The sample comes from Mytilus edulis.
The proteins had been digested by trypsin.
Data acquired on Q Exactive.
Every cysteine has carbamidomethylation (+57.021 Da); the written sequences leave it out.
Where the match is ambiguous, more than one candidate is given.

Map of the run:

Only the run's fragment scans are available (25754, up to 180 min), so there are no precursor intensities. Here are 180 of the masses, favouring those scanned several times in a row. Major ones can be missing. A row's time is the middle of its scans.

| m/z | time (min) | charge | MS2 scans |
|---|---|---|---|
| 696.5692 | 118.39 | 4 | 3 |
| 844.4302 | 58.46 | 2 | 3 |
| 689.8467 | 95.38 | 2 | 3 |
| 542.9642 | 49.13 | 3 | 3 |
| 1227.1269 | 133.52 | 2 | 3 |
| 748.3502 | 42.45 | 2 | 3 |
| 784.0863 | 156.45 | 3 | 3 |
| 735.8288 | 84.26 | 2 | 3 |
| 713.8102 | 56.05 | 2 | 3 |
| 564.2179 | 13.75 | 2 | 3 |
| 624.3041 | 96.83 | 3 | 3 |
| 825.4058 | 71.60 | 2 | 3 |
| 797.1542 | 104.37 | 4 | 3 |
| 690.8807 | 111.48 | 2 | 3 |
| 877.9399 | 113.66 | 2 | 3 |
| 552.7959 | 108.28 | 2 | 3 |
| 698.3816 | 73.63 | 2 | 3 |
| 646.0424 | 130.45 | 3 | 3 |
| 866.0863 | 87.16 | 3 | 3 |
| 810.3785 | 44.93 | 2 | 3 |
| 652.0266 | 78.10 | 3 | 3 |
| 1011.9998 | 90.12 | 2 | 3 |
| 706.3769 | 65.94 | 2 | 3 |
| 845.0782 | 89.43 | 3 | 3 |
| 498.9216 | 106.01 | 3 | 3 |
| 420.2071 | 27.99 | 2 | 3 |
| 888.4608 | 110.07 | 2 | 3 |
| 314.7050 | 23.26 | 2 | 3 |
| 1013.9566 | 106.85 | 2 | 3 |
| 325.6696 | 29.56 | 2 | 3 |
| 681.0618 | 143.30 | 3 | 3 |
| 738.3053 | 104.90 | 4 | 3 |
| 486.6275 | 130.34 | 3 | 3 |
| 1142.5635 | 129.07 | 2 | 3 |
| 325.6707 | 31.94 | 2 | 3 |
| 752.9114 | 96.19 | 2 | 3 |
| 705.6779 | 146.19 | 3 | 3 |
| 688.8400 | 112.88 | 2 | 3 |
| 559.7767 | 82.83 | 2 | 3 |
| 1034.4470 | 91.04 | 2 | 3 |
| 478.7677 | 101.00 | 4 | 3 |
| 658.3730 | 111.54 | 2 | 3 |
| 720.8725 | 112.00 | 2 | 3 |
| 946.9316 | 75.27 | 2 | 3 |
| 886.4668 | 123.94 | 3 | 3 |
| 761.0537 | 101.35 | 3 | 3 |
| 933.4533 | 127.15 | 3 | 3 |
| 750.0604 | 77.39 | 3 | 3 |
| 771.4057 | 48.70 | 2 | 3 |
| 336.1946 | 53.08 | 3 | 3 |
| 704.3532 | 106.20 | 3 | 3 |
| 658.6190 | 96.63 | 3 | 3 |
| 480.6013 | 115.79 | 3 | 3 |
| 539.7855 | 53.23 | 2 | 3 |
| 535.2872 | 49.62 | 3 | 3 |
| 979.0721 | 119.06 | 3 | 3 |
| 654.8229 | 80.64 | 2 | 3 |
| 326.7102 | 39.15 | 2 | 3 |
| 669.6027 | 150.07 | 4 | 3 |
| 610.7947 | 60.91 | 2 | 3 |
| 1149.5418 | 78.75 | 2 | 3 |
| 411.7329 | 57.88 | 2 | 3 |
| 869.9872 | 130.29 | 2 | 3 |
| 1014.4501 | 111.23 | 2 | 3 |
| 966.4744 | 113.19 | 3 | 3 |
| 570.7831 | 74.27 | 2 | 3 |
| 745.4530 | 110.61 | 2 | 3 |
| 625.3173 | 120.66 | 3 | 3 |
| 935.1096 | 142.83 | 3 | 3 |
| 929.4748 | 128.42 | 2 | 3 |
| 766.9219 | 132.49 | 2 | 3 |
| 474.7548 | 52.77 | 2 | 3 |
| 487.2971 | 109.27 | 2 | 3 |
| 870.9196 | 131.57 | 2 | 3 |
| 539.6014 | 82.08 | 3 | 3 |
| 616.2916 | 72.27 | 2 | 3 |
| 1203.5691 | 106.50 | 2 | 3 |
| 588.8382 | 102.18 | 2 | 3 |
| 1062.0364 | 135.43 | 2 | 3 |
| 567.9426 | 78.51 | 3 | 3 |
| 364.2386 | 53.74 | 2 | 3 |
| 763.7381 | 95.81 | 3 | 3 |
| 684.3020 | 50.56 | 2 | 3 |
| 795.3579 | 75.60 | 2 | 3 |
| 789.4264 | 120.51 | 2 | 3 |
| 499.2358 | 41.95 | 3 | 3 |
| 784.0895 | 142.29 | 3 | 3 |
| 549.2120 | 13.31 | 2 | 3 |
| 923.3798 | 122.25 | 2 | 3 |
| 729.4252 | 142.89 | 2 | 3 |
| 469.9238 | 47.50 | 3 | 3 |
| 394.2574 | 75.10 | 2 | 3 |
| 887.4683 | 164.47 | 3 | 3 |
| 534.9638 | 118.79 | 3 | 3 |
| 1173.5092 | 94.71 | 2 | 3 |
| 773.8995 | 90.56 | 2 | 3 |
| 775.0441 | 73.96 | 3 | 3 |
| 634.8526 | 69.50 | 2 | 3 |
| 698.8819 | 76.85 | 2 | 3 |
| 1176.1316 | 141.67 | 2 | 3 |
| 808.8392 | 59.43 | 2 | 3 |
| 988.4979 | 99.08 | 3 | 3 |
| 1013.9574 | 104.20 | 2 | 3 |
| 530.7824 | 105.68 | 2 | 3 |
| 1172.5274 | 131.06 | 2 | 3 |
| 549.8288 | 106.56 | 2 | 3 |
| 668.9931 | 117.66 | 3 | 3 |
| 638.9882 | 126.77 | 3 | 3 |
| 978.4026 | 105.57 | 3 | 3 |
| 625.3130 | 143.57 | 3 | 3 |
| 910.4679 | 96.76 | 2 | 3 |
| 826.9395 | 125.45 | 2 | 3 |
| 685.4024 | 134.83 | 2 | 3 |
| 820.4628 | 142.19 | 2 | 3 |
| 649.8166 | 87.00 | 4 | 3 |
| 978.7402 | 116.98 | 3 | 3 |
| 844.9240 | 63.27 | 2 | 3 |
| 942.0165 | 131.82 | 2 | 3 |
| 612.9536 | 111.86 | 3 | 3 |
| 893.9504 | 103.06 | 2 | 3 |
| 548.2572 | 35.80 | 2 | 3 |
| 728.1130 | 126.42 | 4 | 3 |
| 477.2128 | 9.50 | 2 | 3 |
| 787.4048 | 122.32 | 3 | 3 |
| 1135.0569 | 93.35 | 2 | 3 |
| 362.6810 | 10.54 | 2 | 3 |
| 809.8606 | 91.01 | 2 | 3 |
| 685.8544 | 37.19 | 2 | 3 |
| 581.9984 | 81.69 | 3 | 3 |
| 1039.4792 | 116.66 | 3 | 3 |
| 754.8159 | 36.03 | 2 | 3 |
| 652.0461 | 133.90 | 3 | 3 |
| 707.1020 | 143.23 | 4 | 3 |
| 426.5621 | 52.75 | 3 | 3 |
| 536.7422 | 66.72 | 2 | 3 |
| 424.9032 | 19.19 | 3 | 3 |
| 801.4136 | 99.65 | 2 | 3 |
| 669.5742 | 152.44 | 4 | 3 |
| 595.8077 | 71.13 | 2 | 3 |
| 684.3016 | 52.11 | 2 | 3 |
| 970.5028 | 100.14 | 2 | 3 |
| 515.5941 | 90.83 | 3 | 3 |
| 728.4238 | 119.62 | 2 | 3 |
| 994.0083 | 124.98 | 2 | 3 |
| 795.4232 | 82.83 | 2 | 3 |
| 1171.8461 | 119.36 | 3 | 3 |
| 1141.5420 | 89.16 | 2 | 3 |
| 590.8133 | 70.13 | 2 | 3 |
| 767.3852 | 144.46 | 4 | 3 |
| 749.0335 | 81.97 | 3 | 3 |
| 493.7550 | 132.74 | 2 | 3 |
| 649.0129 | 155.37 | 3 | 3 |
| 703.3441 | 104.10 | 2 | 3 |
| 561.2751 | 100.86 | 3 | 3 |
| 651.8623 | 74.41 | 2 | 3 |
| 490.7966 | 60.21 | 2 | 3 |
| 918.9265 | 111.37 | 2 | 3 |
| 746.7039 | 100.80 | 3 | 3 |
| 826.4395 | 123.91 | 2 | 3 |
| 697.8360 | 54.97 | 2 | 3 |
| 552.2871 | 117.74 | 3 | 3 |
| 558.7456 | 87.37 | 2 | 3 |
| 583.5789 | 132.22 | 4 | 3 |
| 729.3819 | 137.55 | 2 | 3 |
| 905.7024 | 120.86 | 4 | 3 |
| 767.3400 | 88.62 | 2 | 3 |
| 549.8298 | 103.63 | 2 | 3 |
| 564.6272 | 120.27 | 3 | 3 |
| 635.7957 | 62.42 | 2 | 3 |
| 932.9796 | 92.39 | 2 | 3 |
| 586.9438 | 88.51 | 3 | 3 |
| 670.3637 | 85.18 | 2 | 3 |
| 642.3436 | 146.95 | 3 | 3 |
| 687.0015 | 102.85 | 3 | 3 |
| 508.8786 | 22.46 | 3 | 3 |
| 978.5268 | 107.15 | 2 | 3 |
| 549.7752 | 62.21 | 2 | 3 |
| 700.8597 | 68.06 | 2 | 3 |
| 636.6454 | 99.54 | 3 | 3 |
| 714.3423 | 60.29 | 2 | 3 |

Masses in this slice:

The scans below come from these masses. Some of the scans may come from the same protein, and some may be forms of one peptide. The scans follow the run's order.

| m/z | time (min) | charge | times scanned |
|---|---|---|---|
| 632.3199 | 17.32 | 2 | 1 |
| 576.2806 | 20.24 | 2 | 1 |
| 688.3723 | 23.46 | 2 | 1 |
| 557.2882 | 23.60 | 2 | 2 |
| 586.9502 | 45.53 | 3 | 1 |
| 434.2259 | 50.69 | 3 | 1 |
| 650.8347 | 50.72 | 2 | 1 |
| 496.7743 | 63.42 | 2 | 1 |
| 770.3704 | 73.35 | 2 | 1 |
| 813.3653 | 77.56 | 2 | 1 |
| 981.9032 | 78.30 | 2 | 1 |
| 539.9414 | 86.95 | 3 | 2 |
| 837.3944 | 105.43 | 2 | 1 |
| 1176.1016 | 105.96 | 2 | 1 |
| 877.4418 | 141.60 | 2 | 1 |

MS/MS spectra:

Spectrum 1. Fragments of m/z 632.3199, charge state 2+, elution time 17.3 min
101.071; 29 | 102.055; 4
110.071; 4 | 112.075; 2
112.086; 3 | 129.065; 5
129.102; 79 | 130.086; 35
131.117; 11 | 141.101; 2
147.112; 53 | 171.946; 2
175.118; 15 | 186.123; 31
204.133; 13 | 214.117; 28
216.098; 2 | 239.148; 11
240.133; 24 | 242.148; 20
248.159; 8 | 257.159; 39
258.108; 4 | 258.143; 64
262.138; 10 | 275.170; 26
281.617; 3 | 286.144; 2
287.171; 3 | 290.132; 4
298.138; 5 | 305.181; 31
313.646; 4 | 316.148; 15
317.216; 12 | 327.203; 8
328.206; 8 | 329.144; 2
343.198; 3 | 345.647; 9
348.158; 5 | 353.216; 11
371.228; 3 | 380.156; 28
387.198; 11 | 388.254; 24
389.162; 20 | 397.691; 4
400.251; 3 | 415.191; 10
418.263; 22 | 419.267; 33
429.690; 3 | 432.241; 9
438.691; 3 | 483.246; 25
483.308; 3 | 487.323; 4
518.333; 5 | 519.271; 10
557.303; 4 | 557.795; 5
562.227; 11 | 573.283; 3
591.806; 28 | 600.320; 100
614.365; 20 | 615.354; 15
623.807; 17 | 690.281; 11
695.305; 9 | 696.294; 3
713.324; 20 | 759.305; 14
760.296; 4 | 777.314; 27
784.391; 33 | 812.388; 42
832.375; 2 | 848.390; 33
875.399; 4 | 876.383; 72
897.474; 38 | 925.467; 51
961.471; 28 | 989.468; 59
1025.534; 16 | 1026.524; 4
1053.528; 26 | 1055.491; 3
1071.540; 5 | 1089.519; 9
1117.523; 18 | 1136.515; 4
Ranked matches:
* REEM[Oxidation]QSVLQK, very high, 99%
What each peak is: 147.112 is y1+; 275.170 is y2+; 388.254 is y3+; 487.323 is y4+; 415.191 is b3+; 562.227 is b4+; 690.281 is b5+; 345.647 is b5++; 777.314 is b6+; 389.162 is b6++; 876.383 is b7+; 438.691 is b7++; 989.468 is b8+; 1117.523 is b9+; 129.102 is y1-H2O+; 130.086 is y1-NH3+; 257.159 is y2-H2O+; 258.143 is y2-NH3+; 371.228 is y3-NH3+; 343.198 is y6-NH3++; 961.471 is y8-NH3+; 1089.519 is y9-H2O+; 759.305 is b6-H2O+; 760.296 is b6-NH3+; 380.156 is b6-H2O++; 812.388 is b7-CH4SO+; 429.690 is b7-H2O++; 925.467 is b8-CH4SO+; 1053.528 is b9-CH4SO+; 387.198 is a3+; 848.390 is a7+; 600.320 is prec-CH4SO++; 623.807 is prec-NH3++; 101.071 is immonium Q; 102.055 is immonium E; 112.086 is immonium R-NH3

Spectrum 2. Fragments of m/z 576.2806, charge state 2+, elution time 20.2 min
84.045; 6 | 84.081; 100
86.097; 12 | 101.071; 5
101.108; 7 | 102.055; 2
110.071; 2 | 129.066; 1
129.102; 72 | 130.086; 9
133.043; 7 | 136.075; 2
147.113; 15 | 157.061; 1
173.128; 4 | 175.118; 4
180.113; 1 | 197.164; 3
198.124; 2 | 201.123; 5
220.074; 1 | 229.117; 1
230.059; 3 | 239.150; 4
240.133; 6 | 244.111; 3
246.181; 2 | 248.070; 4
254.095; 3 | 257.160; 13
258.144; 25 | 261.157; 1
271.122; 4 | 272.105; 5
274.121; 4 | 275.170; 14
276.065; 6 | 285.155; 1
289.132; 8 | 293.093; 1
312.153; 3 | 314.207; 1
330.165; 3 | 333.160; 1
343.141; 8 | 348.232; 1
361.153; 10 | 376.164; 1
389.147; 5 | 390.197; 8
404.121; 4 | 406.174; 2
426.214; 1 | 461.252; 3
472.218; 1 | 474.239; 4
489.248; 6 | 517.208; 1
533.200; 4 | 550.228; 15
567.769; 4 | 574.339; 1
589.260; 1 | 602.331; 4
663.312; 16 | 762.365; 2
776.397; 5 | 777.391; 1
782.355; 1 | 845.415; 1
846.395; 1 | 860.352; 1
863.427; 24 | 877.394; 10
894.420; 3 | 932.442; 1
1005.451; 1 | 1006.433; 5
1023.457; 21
Ranked matches:
* KCSILCDQK, very high, 99%
What each peak is: 147.113 is y1+; 275.170 is y2+; 390.197 is y3+; 550.228 is y4+; 663.312 is y5+; 776.397 is y6+; 863.427 is y7+; 1023.457 is y8+; 289.132 is b2+; 376.164 is b3+; 489.248 is b4+; 602.331 is b5+; 762.365 is b6+; 877.394 is b7+; 1005.451 is b8+; 129.102 is y1-H2O+; 130.086 is y1-NH3+; 257.160 is y2-H2O+; 258.144 is y2-NH3+; 533.200 is y4-NH3+; 845.415 is y7-H2O+; 846.395 is y7-NH3+; 1006.433 is y8-NH3+; 271.122 is b2-H2O+; 272.105 is b2-NH3+; 472.218 is b4-NH3+; 101.108 is a1+; 461.252 is a4+; 574.339 is a5+; 567.769 is prec-NH3++; 173.128 is int(SI-CO); 201.123 is int(SI); 220.074 is int(CS-CO); 230.059 is int(CS-H2O); 248.070 is int(CS); 274.121 is int(LC); 276.065 is int(CD); 314.207 is int(SIL); 343.141 is int(CSI-H2O); 361.153 is int(CSI); 389.147 is int(LCD); 404.121 is int(CDQ); 474.239 is int(CSIL); 517.208 is int(LCDQ); 84.045 is immonium Q-NH3; 84.081 is immonium K-NH3; 86.097 is immonium L/I; 101.071 is immonium Q; 133.043 is immonium C(cam)

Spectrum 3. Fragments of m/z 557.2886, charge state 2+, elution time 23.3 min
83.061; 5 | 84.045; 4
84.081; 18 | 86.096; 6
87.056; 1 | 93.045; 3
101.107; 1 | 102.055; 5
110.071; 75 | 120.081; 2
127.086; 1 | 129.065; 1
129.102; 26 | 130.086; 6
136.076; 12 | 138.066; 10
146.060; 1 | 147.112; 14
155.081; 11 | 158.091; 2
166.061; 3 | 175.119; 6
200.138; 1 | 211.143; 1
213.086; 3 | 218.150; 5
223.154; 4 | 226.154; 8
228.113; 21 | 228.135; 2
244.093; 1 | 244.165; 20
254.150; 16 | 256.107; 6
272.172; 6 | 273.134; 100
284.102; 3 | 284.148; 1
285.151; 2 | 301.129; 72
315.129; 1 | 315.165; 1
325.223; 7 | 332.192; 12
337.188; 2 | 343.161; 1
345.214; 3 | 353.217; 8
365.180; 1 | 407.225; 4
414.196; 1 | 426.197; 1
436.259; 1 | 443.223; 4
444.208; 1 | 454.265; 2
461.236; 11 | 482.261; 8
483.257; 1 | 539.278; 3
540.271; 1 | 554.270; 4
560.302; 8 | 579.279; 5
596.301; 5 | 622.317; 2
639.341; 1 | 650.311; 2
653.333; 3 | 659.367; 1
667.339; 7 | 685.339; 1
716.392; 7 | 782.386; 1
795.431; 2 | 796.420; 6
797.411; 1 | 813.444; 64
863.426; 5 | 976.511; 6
Ranked matches:
* HYPGVVENAK, very high, 99%
What each peak is: 147.112 is y1+; 218.150 is y2+; 332.192 is y3+; 461.236 is y4+; 560.302 is y5+; 659.367 is y6+; 716.392 is y7+; 813.444 is y8+; 407.225 is y8++; 976.511 is y9+; 301.129 is b2+; 554.270 is b5+; 653.333 is b6+; 782.386 is b7+; 129.102 is y1-H2O+; 130.086 is y1-NH3+; 200.138 is y2-H2O+; 315.165 is y3-NH3+; 443.223 is y4-H2O+; 444.208 is y4-NH3+; 795.431 is y8-H2O+; 796.420 is y8-NH3+; 273.134 is a2+; 127.086 is int(PG-CO); 155.081 is int(PG); 244.093 is int(EN); 254.150 is int(PGV); 315.129 is int(ENA); 343.161 is int(VEN); 353.217 is int(PGVV); 414.196 is int(VENA); 482.261 is int(PGVVE); 596.301 is int(PGVVEN); 84.045 is immonium E-H2O; 84.081 is immonium K-NH3; 87.056 is immonium N; 101.107 is immonium K; 102.055 is immonium E; 110.071 is immonium H; 136.076 is immonium Y

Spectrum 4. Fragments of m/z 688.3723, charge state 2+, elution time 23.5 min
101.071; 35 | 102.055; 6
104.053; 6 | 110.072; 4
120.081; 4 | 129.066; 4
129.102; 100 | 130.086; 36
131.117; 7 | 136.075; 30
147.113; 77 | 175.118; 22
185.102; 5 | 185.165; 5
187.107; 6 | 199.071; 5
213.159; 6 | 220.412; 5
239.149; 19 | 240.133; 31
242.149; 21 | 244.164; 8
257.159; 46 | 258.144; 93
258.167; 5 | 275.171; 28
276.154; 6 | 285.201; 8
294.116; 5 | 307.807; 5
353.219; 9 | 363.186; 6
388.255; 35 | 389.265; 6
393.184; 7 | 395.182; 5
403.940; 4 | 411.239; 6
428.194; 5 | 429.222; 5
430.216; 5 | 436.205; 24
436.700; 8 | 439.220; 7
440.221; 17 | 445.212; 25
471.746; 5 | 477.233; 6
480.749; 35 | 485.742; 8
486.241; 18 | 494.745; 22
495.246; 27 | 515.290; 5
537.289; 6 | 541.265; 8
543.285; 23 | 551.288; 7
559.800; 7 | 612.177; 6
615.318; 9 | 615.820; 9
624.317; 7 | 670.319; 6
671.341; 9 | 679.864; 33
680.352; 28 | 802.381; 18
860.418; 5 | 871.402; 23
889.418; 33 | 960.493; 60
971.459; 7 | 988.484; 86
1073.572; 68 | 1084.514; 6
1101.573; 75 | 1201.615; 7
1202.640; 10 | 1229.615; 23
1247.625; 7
Against scan 1, this peptide measures about 112.10 Da heavier. Shared peaks include scan 1's y1+, y2+ and y3+. Shifted by that mass, divided by the ion's charge: scan 1's b5+ to 802.381 (b6+ here), b6+ to 889.418 (b7+ here), b6++ to 445.212 (b7++ here), b7+ to 988.484 (b8+ here), b7++ to 494.745 (b8++ here).
Ranked matches:
* KREEMQSVLQK, very high, 99%
What each peak is: 147.113 is y1+; 275.171 is y2+; 388.255 is y3+; 1247.625 is y10+; 624.317 is y10++; 285.201 is b2+; 543.285 is b4+; 802.381 is b6+; 889.418 is b7+; 445.212 is b7++; 988.484 is b8+; 494.745 is b8++; 1101.573 is b9+; 551.288 is b9++; 1229.615 is b10+; 615.318 is b10++; 129.102 is y1-H2O+; 130.086 is y1-NH3+; 257.159 is y2-H2O+; 258.144 is y2-NH3+; 393.184 is b6-NH3++; 871.402 is b7-H2O+; 436.205 is b7-H2O++; 436.700 is b7-NH3++; 971.459 is b8-NH3+; 485.742 is b8-H2O++; 515.290 is a4+; 960.493 is a8+; 1073.572 is a9+; 679.864 is prec-NH3++; 185.165 is int(VL-CO); 187.107 is int(SV); 213.159 is int(VL); 242.149 is int(LQ); 101.071 is immonium Q; 102.055 is immonium E; 104.053 is immonium M; 495.246 is b8++ iso1; 615.820 is b10++ iso1

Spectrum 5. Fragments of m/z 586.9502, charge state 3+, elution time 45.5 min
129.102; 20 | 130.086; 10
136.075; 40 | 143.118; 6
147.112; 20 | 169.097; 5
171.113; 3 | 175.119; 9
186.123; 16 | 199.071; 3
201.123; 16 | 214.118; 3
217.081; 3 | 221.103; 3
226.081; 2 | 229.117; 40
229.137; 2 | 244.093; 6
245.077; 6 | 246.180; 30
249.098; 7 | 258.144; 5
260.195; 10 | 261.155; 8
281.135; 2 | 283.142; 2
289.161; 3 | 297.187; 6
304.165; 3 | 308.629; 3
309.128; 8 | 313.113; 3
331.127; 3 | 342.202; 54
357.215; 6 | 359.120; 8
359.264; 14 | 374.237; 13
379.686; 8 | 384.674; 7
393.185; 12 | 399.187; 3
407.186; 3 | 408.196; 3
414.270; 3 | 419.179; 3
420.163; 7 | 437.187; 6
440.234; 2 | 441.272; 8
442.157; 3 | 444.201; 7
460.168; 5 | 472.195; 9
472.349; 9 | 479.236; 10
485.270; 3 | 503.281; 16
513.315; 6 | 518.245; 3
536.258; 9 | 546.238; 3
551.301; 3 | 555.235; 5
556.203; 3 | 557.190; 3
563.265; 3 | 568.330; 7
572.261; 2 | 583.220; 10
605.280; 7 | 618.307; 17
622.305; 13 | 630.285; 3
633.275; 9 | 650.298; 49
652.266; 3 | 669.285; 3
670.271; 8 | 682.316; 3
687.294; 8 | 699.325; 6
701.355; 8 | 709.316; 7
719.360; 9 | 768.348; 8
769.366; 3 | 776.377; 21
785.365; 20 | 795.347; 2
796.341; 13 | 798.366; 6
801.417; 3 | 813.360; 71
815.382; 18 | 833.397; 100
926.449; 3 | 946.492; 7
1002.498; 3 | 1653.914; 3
Ranked matches:
* NVQHGNYLGGTDENLK, very high, 99%
What each peak is: 147.112 is y1+; 260.195 is y2+; 374.237 is y3+; 503.281 is y4+; 618.307 is y5+; 719.360 is y6+; 776.377 is y7+; 833.397 is y8+; 946.492 is y9+; 214.118 is b2+; 479.236 is b4+; 536.258 is b5+; 650.298 is b6+; 813.360 is b7+; 407.186 is b7++; 926.449 is b8+; 129.102 is y1-H2O+; 130.086 is y1-NH3+; 357.215 is y3-NH3+; 485.270 is y4-H2O+; 701.355 is y6-H2O+; 379.686 is y7-H2O++; 815.382 is y8-H2O+; 408.196 is y8-H2O++; 518.245 is b5-H2O+; 633.275 is b6-NH3+; 795.347 is b7-H2O+; 796.341 is b7-NH3+; 798.366 is b15-NH3++; 186.123 is a2+; 622.305 is a6+; 785.365 is a7+; 143.118 is int(LG-CO); 171.113 is int(LG); 199.071 is int(TD-H2O); 217.081 is int(TD); 226.081 is int(EN-H2O); 244.093 is int(EN); 245.077 is int(DE); 309.128 is int(HGN); 331.127 is int(GGTD); 359.120 is int(DEN); 437.187 is int(QHGN); 460.168 is int(TDEN); 472.195 is int(HGNY); 136.075 is immonium Y

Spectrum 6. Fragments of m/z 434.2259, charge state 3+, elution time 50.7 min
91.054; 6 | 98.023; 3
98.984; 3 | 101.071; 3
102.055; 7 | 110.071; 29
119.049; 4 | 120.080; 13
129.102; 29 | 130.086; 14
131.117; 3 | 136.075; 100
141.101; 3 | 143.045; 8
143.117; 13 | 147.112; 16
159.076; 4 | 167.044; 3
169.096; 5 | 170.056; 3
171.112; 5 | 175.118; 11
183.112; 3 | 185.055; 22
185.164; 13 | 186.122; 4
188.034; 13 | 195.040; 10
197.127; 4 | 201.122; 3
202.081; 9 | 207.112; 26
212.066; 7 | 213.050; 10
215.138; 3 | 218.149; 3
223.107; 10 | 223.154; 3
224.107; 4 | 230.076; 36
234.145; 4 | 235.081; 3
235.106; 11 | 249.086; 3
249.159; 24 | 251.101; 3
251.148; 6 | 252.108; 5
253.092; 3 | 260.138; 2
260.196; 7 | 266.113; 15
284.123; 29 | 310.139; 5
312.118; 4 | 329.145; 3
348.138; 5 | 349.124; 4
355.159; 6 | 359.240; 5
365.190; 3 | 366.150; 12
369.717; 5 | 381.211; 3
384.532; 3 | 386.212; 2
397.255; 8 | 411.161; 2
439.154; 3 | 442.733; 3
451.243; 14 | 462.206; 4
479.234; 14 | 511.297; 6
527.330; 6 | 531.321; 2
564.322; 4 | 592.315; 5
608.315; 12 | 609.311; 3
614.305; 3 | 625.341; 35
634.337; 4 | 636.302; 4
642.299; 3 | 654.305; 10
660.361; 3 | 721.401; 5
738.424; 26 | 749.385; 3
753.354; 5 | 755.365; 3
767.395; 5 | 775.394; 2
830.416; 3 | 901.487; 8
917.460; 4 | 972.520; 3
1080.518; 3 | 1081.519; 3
Ranked matches:
* DNVAYINNHLK, very high, 99%
What each peak is: 147.112 is y1+; 260.196 is y2+; 397.255 is y3+; 511.297 is y4+; 625.341 is y5+; 738.424 is y6+; 369.717 is y6++; 901.487 is y7+; 451.243 is y7++; 972.520 is y8+; 230.076 is b2+; 329.145 is b3+; 129.102 is y1-H2O+; 130.086 is y1-NH3+; 608.315 is y5-NH3+; 721.401 is y6-NH3+; 442.733 is y7-NH3++; 212.066 is b2-H2O+; 213.050 is b2-NH3+; 312.118 is b3-NH3+; 202.081 is a2+; 143.117 is int(VA-CO); 171.112 is int(VA); 207.112 is int(AY-CO); 223.154 is int(HL-CO); 235.106 is int(AY); 251.148 is int(HL); 252.108 is int(NH); 365.190 is int(NHL); 366.150 is int(NNH); 479.234 is int(INNH); 110.071 is immonium H; 136.075 is immonium Y
Looks chimeric with: LVDADHYAADEVREK, 4+, precursor 433.46. Ions: 531.321 is y4+; 660.361 is y5+; 775.394 is y6+; 917.460 is y8+

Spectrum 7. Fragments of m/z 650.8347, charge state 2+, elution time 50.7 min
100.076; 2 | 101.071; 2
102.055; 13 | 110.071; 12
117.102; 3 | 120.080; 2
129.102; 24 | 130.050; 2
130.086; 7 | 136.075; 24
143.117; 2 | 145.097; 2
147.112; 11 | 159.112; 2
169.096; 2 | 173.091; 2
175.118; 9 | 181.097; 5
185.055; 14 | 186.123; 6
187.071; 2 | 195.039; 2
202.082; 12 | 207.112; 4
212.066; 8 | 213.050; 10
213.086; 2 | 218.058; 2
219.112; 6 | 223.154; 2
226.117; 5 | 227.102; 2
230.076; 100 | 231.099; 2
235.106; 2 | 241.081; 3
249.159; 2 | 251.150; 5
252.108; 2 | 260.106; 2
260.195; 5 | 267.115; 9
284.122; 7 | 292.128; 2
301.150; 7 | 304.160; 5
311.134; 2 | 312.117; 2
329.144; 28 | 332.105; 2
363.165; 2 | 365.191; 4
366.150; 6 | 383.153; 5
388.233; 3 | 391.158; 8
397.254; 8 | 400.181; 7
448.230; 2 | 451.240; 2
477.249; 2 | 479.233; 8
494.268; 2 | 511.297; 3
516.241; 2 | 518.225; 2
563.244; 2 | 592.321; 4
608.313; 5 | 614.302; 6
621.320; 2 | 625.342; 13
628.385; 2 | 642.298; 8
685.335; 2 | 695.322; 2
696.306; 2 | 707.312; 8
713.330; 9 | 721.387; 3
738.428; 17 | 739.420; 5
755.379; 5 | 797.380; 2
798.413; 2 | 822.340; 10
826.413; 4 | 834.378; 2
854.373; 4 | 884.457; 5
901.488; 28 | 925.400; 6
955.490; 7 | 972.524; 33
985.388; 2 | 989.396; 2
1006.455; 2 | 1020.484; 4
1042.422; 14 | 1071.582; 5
Same neutral mass as scan 6, in a different charge state and at about the same time. The peaks in common include scan 6's y1+, y2+, y3+, y4+, y5+, y6+, y7+ and y8+.
Ranked matches:
* DNVAYINNHLK, very high, 99%
What each peak is: 147.112 is y1+; 260.195 is y2+; 397.254 is y3+; 511.297 is y4+; 625.342 is y5+; 738.428 is y6+; 901.488 is y7+; 972.524 is y8+; 1071.582 is y9+; 230.076 is b2+; 329.144 is b3+; 400.181 is b4+; 563.244 is b5+; 129.102 is y1-H2O+; 130.086 is y1-NH3+; 494.268 is y4-NH3+; 608.313 is y5-NH3+; 884.457 is y7-NH3+; 955.490 is y8-NH3+; 212.066 is b2-H2O+; 213.050 is b2-NH3+; 311.134 is b3-H2O+; 312.117 is b3-NH3+; 383.153 is b4-NH3+; 202.082 is a2+; 301.150 is a3+; 207.112 is int(AY-CO); 223.154 is int(HL-CO); 235.106 is int(AY); 251.150 is int(HL); 252.108 is int(NH); 365.191 is int(NHL); 366.150 is int(NNH); 479.233 is int(INNH); 110.071 is immonium H; 136.075 is immonium Y

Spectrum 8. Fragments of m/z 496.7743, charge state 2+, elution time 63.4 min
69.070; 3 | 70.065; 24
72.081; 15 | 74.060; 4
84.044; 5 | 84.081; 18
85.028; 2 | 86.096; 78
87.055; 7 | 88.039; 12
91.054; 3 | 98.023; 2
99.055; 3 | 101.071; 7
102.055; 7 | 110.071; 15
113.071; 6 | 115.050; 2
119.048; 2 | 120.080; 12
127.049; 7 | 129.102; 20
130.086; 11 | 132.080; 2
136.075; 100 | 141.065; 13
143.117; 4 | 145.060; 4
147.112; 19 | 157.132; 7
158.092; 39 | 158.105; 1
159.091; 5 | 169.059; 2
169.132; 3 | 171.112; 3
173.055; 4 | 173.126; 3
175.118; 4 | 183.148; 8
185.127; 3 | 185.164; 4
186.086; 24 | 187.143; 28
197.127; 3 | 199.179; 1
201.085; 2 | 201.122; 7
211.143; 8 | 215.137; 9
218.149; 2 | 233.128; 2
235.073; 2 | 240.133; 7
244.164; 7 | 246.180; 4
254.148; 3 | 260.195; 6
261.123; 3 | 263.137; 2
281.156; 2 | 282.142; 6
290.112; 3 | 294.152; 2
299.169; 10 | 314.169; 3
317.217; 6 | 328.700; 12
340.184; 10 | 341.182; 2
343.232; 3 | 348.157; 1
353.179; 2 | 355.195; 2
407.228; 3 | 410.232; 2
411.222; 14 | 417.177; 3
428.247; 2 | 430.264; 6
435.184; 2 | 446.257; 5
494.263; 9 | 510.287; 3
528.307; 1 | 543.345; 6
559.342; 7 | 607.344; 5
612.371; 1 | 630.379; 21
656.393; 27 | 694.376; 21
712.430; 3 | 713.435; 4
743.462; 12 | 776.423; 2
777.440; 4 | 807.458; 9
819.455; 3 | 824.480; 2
Ranked matches:
* NALSLSM[Oxidation]LK, very high, 99%
What each peak is: 147.112 is y1+; 260.195 is y2+; 407.228 is y3+; 494.263 is y4+; 607.344 is y5+; 694.376 is y6+; 807.458 is y7+; 186.086 is b2+; 299.169 is b3+; 129.102 is y1-H2O+; 130.086 is y1-NH3+; 343.232 is y3-CH4SO+; 430.264 is y4-CH4SO+; 543.345 is y5-CH4SO+; 630.379 is y6-CH4SO+; 743.462 is y7-CH4SO+; 169.059 is b2-NH3+; 281.156 is b3-H2O+; 282.142 is b3-NH3+; 87.055 is a1+; 158.092 is a2+; 348.157 is int(LSM[Oxidation]); 84.081 is immonium K-NH3; 86.096 is immonium L/I

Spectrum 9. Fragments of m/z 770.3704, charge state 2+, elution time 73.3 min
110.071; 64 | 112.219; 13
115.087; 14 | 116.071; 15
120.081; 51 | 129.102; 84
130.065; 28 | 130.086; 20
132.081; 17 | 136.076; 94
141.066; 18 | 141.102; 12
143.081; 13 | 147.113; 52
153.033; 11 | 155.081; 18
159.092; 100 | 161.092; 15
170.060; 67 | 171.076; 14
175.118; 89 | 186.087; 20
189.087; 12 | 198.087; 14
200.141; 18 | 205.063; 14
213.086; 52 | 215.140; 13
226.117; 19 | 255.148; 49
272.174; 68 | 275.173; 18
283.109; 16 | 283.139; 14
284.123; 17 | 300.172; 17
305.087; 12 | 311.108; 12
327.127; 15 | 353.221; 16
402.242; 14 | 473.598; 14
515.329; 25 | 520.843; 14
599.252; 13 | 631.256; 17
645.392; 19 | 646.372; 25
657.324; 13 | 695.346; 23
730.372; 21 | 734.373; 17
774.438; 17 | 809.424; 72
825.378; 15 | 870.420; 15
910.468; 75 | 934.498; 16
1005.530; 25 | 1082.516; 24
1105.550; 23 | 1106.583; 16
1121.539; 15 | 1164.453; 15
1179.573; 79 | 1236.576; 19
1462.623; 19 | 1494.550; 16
Ranked matches:
* STNGPGDTYMLQVR via the M+1 peak, high, 95%
What each peak is: 175.118 is y1+; 402.242 is y3+; 515.329 is y4+; 646.372 is y5+; 809.424 is y6+; 910.468 is y7+; 1082.516 is y9+; 1179.573 is y10+; 1236.576 is y11+; 189.087 is b2+; 171.076 is b2-H2O+; 161.092 is a2+; 327.127 is int(GPGD); 136.076 is immonium Y

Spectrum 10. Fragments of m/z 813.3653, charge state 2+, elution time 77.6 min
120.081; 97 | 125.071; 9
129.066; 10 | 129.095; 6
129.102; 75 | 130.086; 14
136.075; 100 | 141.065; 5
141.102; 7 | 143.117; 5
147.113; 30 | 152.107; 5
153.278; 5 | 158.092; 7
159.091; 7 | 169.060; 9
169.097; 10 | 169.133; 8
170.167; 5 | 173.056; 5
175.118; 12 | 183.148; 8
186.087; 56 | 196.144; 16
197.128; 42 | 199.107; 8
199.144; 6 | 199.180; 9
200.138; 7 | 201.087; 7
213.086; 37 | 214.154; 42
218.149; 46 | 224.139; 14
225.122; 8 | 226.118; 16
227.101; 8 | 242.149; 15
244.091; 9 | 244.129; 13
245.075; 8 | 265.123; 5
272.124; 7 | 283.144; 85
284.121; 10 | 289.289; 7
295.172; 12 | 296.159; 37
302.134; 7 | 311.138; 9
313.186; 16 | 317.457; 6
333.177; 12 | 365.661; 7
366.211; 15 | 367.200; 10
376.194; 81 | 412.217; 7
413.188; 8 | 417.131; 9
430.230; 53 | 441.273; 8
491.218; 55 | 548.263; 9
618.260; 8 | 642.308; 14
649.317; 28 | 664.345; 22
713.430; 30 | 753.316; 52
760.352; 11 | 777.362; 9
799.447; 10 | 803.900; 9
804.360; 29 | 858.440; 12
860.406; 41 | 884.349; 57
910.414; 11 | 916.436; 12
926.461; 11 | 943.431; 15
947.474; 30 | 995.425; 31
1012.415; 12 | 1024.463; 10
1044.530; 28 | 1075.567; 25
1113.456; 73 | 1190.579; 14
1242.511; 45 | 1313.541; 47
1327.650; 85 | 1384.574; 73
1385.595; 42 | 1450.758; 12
Ranked matches:
* QLAAETQMFDDGSGR, very high, 99%
What each peak is: 175.118 is y1+; 376.194 is y4+; 491.218 is y5+; 753.316 is y7+; 884.349 is y8+; 1012.415 is y9+; 1113.456 is y10+; 1242.511 is y11+; 1313.541 is y12+; 1384.574 is y13+; 242.149 is b2+; 313.186 is b3+; 158.092 is y1-NH3+; 224.139 is b2-H2O+; 225.122 is b2-NH3+; 295.172 is b3-H2O+; 296.159 is b3-NH3+; 366.211 is b4-H2O+; 367.200 is b4-NH3+; 214.154 is a2+; 804.360 is prec-H2O++; 272.124 is int(AAE); 284.121 is int(AET-H2O); 302.134 is int(AET); 120.081 is immonium F

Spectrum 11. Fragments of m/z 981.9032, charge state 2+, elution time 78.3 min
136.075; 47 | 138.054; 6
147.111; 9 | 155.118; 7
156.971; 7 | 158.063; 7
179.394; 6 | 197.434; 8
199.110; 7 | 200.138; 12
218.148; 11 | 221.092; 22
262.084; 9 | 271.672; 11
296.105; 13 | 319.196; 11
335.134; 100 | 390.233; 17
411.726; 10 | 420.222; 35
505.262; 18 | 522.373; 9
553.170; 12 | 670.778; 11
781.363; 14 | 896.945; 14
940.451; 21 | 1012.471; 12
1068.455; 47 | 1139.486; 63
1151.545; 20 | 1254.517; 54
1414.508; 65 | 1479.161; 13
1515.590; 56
Ranked matches:
* YGNITCDAGDDEFDATAK, very high, 99%
What each peak is: 147.111 is y1+; 218.148 is y2+; 319.196 is y3+; 390.233 is y4+; 505.262 is y5+; 781.363 is y7+; 1068.455 is y10+; 1139.486 is y11+; 1254.517 is y12+; 1515.590 is y14+; 221.092 is b2+; 335.134 is b3+; 200.138 is y2-H2O+; 262.084 is int(TC); 136.075 is immonium Y

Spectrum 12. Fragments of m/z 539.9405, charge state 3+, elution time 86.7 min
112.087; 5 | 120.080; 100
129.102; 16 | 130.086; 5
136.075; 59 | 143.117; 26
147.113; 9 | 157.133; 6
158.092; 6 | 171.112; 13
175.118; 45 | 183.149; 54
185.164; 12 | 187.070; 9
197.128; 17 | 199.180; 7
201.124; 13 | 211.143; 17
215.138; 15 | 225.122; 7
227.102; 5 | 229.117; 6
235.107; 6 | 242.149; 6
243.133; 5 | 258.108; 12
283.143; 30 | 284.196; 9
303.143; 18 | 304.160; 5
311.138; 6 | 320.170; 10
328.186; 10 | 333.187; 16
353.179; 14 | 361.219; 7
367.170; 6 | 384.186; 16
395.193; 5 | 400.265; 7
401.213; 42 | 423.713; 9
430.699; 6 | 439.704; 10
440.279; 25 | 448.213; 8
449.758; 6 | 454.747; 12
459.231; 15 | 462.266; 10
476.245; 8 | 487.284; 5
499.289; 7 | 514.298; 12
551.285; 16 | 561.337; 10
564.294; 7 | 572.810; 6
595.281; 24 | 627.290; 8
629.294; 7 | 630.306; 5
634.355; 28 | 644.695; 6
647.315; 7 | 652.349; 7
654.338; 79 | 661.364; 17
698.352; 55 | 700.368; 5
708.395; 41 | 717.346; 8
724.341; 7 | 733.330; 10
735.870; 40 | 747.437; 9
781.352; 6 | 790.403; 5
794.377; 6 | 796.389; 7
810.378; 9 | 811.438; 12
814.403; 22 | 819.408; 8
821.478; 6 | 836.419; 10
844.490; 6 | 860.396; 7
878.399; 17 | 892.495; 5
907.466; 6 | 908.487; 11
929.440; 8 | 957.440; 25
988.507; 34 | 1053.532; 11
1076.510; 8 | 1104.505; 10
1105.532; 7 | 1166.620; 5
Ranked matches:
* FYYRPTEFLPER, very high, 99%
What each peak is: 175.118 is y1+; 304.160 is y2+; 401.213 is y3+; 514.298 is y4+; 661.364 is y5+; 790.403 is y6+; 988.507 is y8+; 572.810 is y9++; 654.338 is y10++; 735.870 is y11++; 311.138 is b2+; 630.306 is b4+; 957.440 is b7+; 1104.505 is b8+; 158.092 is y1-NH3+; 384.186 is y3-NH3+; 564.294 is y9-NH3++; 283.143 is a2+; 1076.510 is a8+; 112.087 is immonium R-NH3; 120.080 is immonium F; 136.075 is immonium Y
Looks chimeric with: AVLVDLEPGTM[Oxidation]DSVR, 3+, precursor 539.94. Ions: 171.112 is b2+; 284.196 is b3+; 361.219 is y3+; 476.245 is y4+; 781.352 is y7+; 878.399 is y8+

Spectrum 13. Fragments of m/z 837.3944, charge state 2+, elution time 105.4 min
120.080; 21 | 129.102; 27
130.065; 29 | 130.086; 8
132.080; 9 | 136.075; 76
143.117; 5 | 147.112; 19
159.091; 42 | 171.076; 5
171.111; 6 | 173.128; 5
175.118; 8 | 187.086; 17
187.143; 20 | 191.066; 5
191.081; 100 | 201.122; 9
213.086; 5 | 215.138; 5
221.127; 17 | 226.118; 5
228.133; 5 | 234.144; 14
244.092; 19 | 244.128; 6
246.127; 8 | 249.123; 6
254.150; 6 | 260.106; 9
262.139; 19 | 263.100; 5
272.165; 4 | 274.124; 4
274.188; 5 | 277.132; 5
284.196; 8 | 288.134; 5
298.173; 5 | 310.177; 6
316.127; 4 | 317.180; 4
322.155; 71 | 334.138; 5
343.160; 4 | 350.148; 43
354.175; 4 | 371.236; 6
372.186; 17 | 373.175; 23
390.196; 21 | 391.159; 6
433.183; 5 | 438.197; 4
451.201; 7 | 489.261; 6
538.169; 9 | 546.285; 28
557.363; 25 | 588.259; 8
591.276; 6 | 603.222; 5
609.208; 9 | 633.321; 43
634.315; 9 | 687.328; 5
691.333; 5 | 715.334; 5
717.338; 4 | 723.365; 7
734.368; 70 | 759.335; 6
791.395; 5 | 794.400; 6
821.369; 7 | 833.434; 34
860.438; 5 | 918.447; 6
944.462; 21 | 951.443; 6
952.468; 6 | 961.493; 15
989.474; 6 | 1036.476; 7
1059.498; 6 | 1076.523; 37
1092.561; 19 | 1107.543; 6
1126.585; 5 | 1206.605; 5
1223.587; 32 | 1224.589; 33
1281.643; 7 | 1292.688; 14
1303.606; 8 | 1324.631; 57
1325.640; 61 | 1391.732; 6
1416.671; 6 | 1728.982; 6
Ranked matches:
* YWTFDQVTSGVQDK, very high, 99%
What each peak is: 147.112 is y1+; 262.139 is y2+; 390.196 is y3+; 489.261 is y4+; 546.285 is y5+; 633.321 is y6+; 734.368 is y7+; 833.434 is y8+; 961.493 is y9+; 1076.523 is y10+; 1223.587 is y11+; 1324.631 is y12+; 350.148 is b2+; 451.201 is b3+; 129.102 is y1-H2O+; 130.086 is y1-NH3+; 244.128 is y2-H2O+; 372.186 is y3-H2O+; 373.175 is y3-NH3+; 717.338 is y7-NH3+; 944.462 is y9-NH3+; 1059.498 is y10-NH3+; 433.183 is b3-H2O+; 322.155 is a2+; 173.128 is int(VT-CO); 201.122 is int(VT); 221.127 is int(TF-CO); 228.133 is int(QV); 244.092 is int(DQ); 249.123 is int(TF); 263.100 is int(FD); 288.134 is int(WT); 343.160 is int(DQV); 391.159 is int(FDQ); 120.080 is immonium F; 136.075 is immonium Y; 159.091 is immonium W; 1224.589 is y11+ iso1; 1325.640 is y12+ iso1

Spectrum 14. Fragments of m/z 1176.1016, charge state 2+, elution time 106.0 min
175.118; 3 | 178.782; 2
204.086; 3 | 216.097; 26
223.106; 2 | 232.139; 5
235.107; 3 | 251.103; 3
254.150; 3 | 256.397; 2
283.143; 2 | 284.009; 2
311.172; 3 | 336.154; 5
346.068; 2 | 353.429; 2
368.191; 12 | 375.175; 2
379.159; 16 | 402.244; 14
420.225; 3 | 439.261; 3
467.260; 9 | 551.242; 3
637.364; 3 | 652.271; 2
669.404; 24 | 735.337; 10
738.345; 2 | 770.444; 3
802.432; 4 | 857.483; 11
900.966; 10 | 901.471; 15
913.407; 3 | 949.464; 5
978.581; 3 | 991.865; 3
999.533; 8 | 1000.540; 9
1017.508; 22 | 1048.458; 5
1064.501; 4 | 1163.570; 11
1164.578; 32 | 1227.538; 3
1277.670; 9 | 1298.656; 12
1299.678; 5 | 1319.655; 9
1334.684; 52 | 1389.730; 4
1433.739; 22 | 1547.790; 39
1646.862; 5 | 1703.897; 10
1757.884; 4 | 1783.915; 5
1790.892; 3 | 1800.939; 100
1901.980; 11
Ranked matches:
* SQYATPGVNVGLFCSTPAVAVGR, high, 90%
What each peak is: 175.118 is y1+; 232.139 is y2+; 402.244 is y4+; 669.404 is y7+; 770.444 is y8+; 857.483 is y9+; 1164.578 is y11+; 1277.670 is y12+; 1433.739 is y14+; 1547.790 is y15+; 1646.862 is y16+; 1703.897 is y17+; 1800.939 is y18+; 900.966 is y18++; 1901.980 is y19+; 216.097 is b2+; 379.159 is b3+; 551.242 is b5+; 1017.508 is b10+; 1334.684 is b13+; 1783.915 is y18-NH3+; 235.107 is int(YA); 254.150 is int(PGV); 336.154 is int(YAT); 368.191 is int(PGVN); 467.260 is int(PGVNV); 901.471 is y18++ iso1

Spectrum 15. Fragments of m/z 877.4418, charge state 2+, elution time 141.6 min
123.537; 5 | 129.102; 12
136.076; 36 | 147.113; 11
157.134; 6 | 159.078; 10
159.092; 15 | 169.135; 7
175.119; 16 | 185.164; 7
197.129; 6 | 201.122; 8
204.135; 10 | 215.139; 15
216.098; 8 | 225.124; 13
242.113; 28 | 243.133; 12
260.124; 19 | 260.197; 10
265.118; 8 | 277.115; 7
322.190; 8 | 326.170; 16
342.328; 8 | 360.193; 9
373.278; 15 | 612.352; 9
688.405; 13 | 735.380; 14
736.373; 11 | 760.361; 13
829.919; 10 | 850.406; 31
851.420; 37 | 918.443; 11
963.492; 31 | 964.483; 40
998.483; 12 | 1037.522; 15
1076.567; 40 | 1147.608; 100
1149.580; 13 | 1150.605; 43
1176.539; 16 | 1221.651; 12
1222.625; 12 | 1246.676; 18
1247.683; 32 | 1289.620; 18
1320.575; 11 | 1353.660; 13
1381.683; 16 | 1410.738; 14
Ranked matches:
* TGTICAIDYAWEILK, very high, 99%
What each peak is: 147.113 is y1+; 260.197 is y2+; 373.278 is y3+; 688.405 is y5+; 1037.522 is y8+; 1150.605 is y9+; 1221.651 is y10+; 1381.683 is y11+; 159.078 is b2+; 260.124 is b3+; 129.102 is y1-H2O+; 242.113 is b3-H2O+; 136.076 is immonium Y; 159.092 is immonium W
Looks chimeric with: ELTYVAIIDENGIFR, 2+, precursor 876.96. Ions: 175.119 is y1+; 243.133 is b2+; 322.190 is y2+; 735.380 is y6+; 850.406 is y7+; 963.492 is y8+; 1076.567 is y9+; 1147.608 is y10+; 1246.676 is y11+

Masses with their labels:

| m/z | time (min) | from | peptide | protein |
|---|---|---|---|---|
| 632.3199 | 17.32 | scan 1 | REEM[Oxidation]QSVLQK | Large ribosomal subunit protein eL36 (A0A8S3R313) |
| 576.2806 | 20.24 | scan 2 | KCSILCDQK | Transmembrane 9 superfamily member (A0A8S3Q065) |
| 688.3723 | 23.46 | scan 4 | KREEMQSVLQK | Large ribosomal subunit protein eL36 (A0A8S3R313) |
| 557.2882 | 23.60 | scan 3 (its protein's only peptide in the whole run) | HYPGVVENAK | FUNDC1 (A0A8S3VQY7) (rests on one peptide) |
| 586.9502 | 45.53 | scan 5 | NVQHGNYLGGTDENLK | Fascin (A0A8S3TBM3) |
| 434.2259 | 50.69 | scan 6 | DNVAYINNHLK | Transmembrane 9 superfamily member (A0A8S3Q065) |
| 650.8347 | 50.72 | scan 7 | DNVAYINNHLK | Transmembrane 9 superfamily member (A0A8S3Q065) |
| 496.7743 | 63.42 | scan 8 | NALSLSM[Oxidation]LK | Enoyl-CoA hydratase domain-containing protein 3, mitochondrial (A0A8S3TPF0) |
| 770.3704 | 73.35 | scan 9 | STNGPGDTYMLQVR via the M+1 peak | HP domain-containing protein (A0A8S3SYM4) |
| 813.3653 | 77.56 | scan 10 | QLAAETQMFDDGSGR | HP domain-containing protein (A0A8S3SYM4) |
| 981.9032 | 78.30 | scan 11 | YGNITCDAGDDEFDATAK | Fascin (A0A8S3TBM3) |
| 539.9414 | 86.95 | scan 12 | FYYRPTEFLPER | Cytochrome P450 (A0A8S3VK68) |
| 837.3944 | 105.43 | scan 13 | YWTFDQVTSGVQDK | Fascin (A0A8S3TBM3) |
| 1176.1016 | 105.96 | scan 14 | SQYATPGVNVGLFCSTPAVAVGR | Enoyl-CoA hydratase domain-containing protein 3, mitochondrial (A0A8S3TPF0) |
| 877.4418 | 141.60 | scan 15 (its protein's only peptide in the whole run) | TGTICAIDYAWEILK | protein-tyrosine-phosphatase (A0A8S3VJQ3) (rests on one peptide) |

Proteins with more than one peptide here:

- Scans 1 and 4: 2 peptides of Large ribosomal subunit protein eL36 (MEDL_18049, A0A8S3R313). These scans cover residues 133-143 of its 151 residues.
- Scans 2, 6 and 7: 2 peptides of Transmembrane 9 superfamily member (MEDL_4749, A0A8S3Q065). These scans cover residues 106-114 and 168-178 of its 202 residues.
- Scans 5, 11 and 13: 3 peptides of Fascin (MEDL_43946, A0A8S3TBM3). These scans cover residues 75-92, 109-124 and 317-330 of its 502 residues.
- Scans 8 and 14: 2 peptides of Enoyl-CoA hydratase domain-containing protein 3, mitochondrial (MEDL_43579, A0A8S3TPF0). These scans cover residues 55-63 and 155-177 of its 1520 residues.
- Scans 9 and 10: 2 peptides of HP domain-containing protein (MEDL_37849, A0A8S3SYM4). These scans cover residues 128-142 and 185-198 of its 490 residues.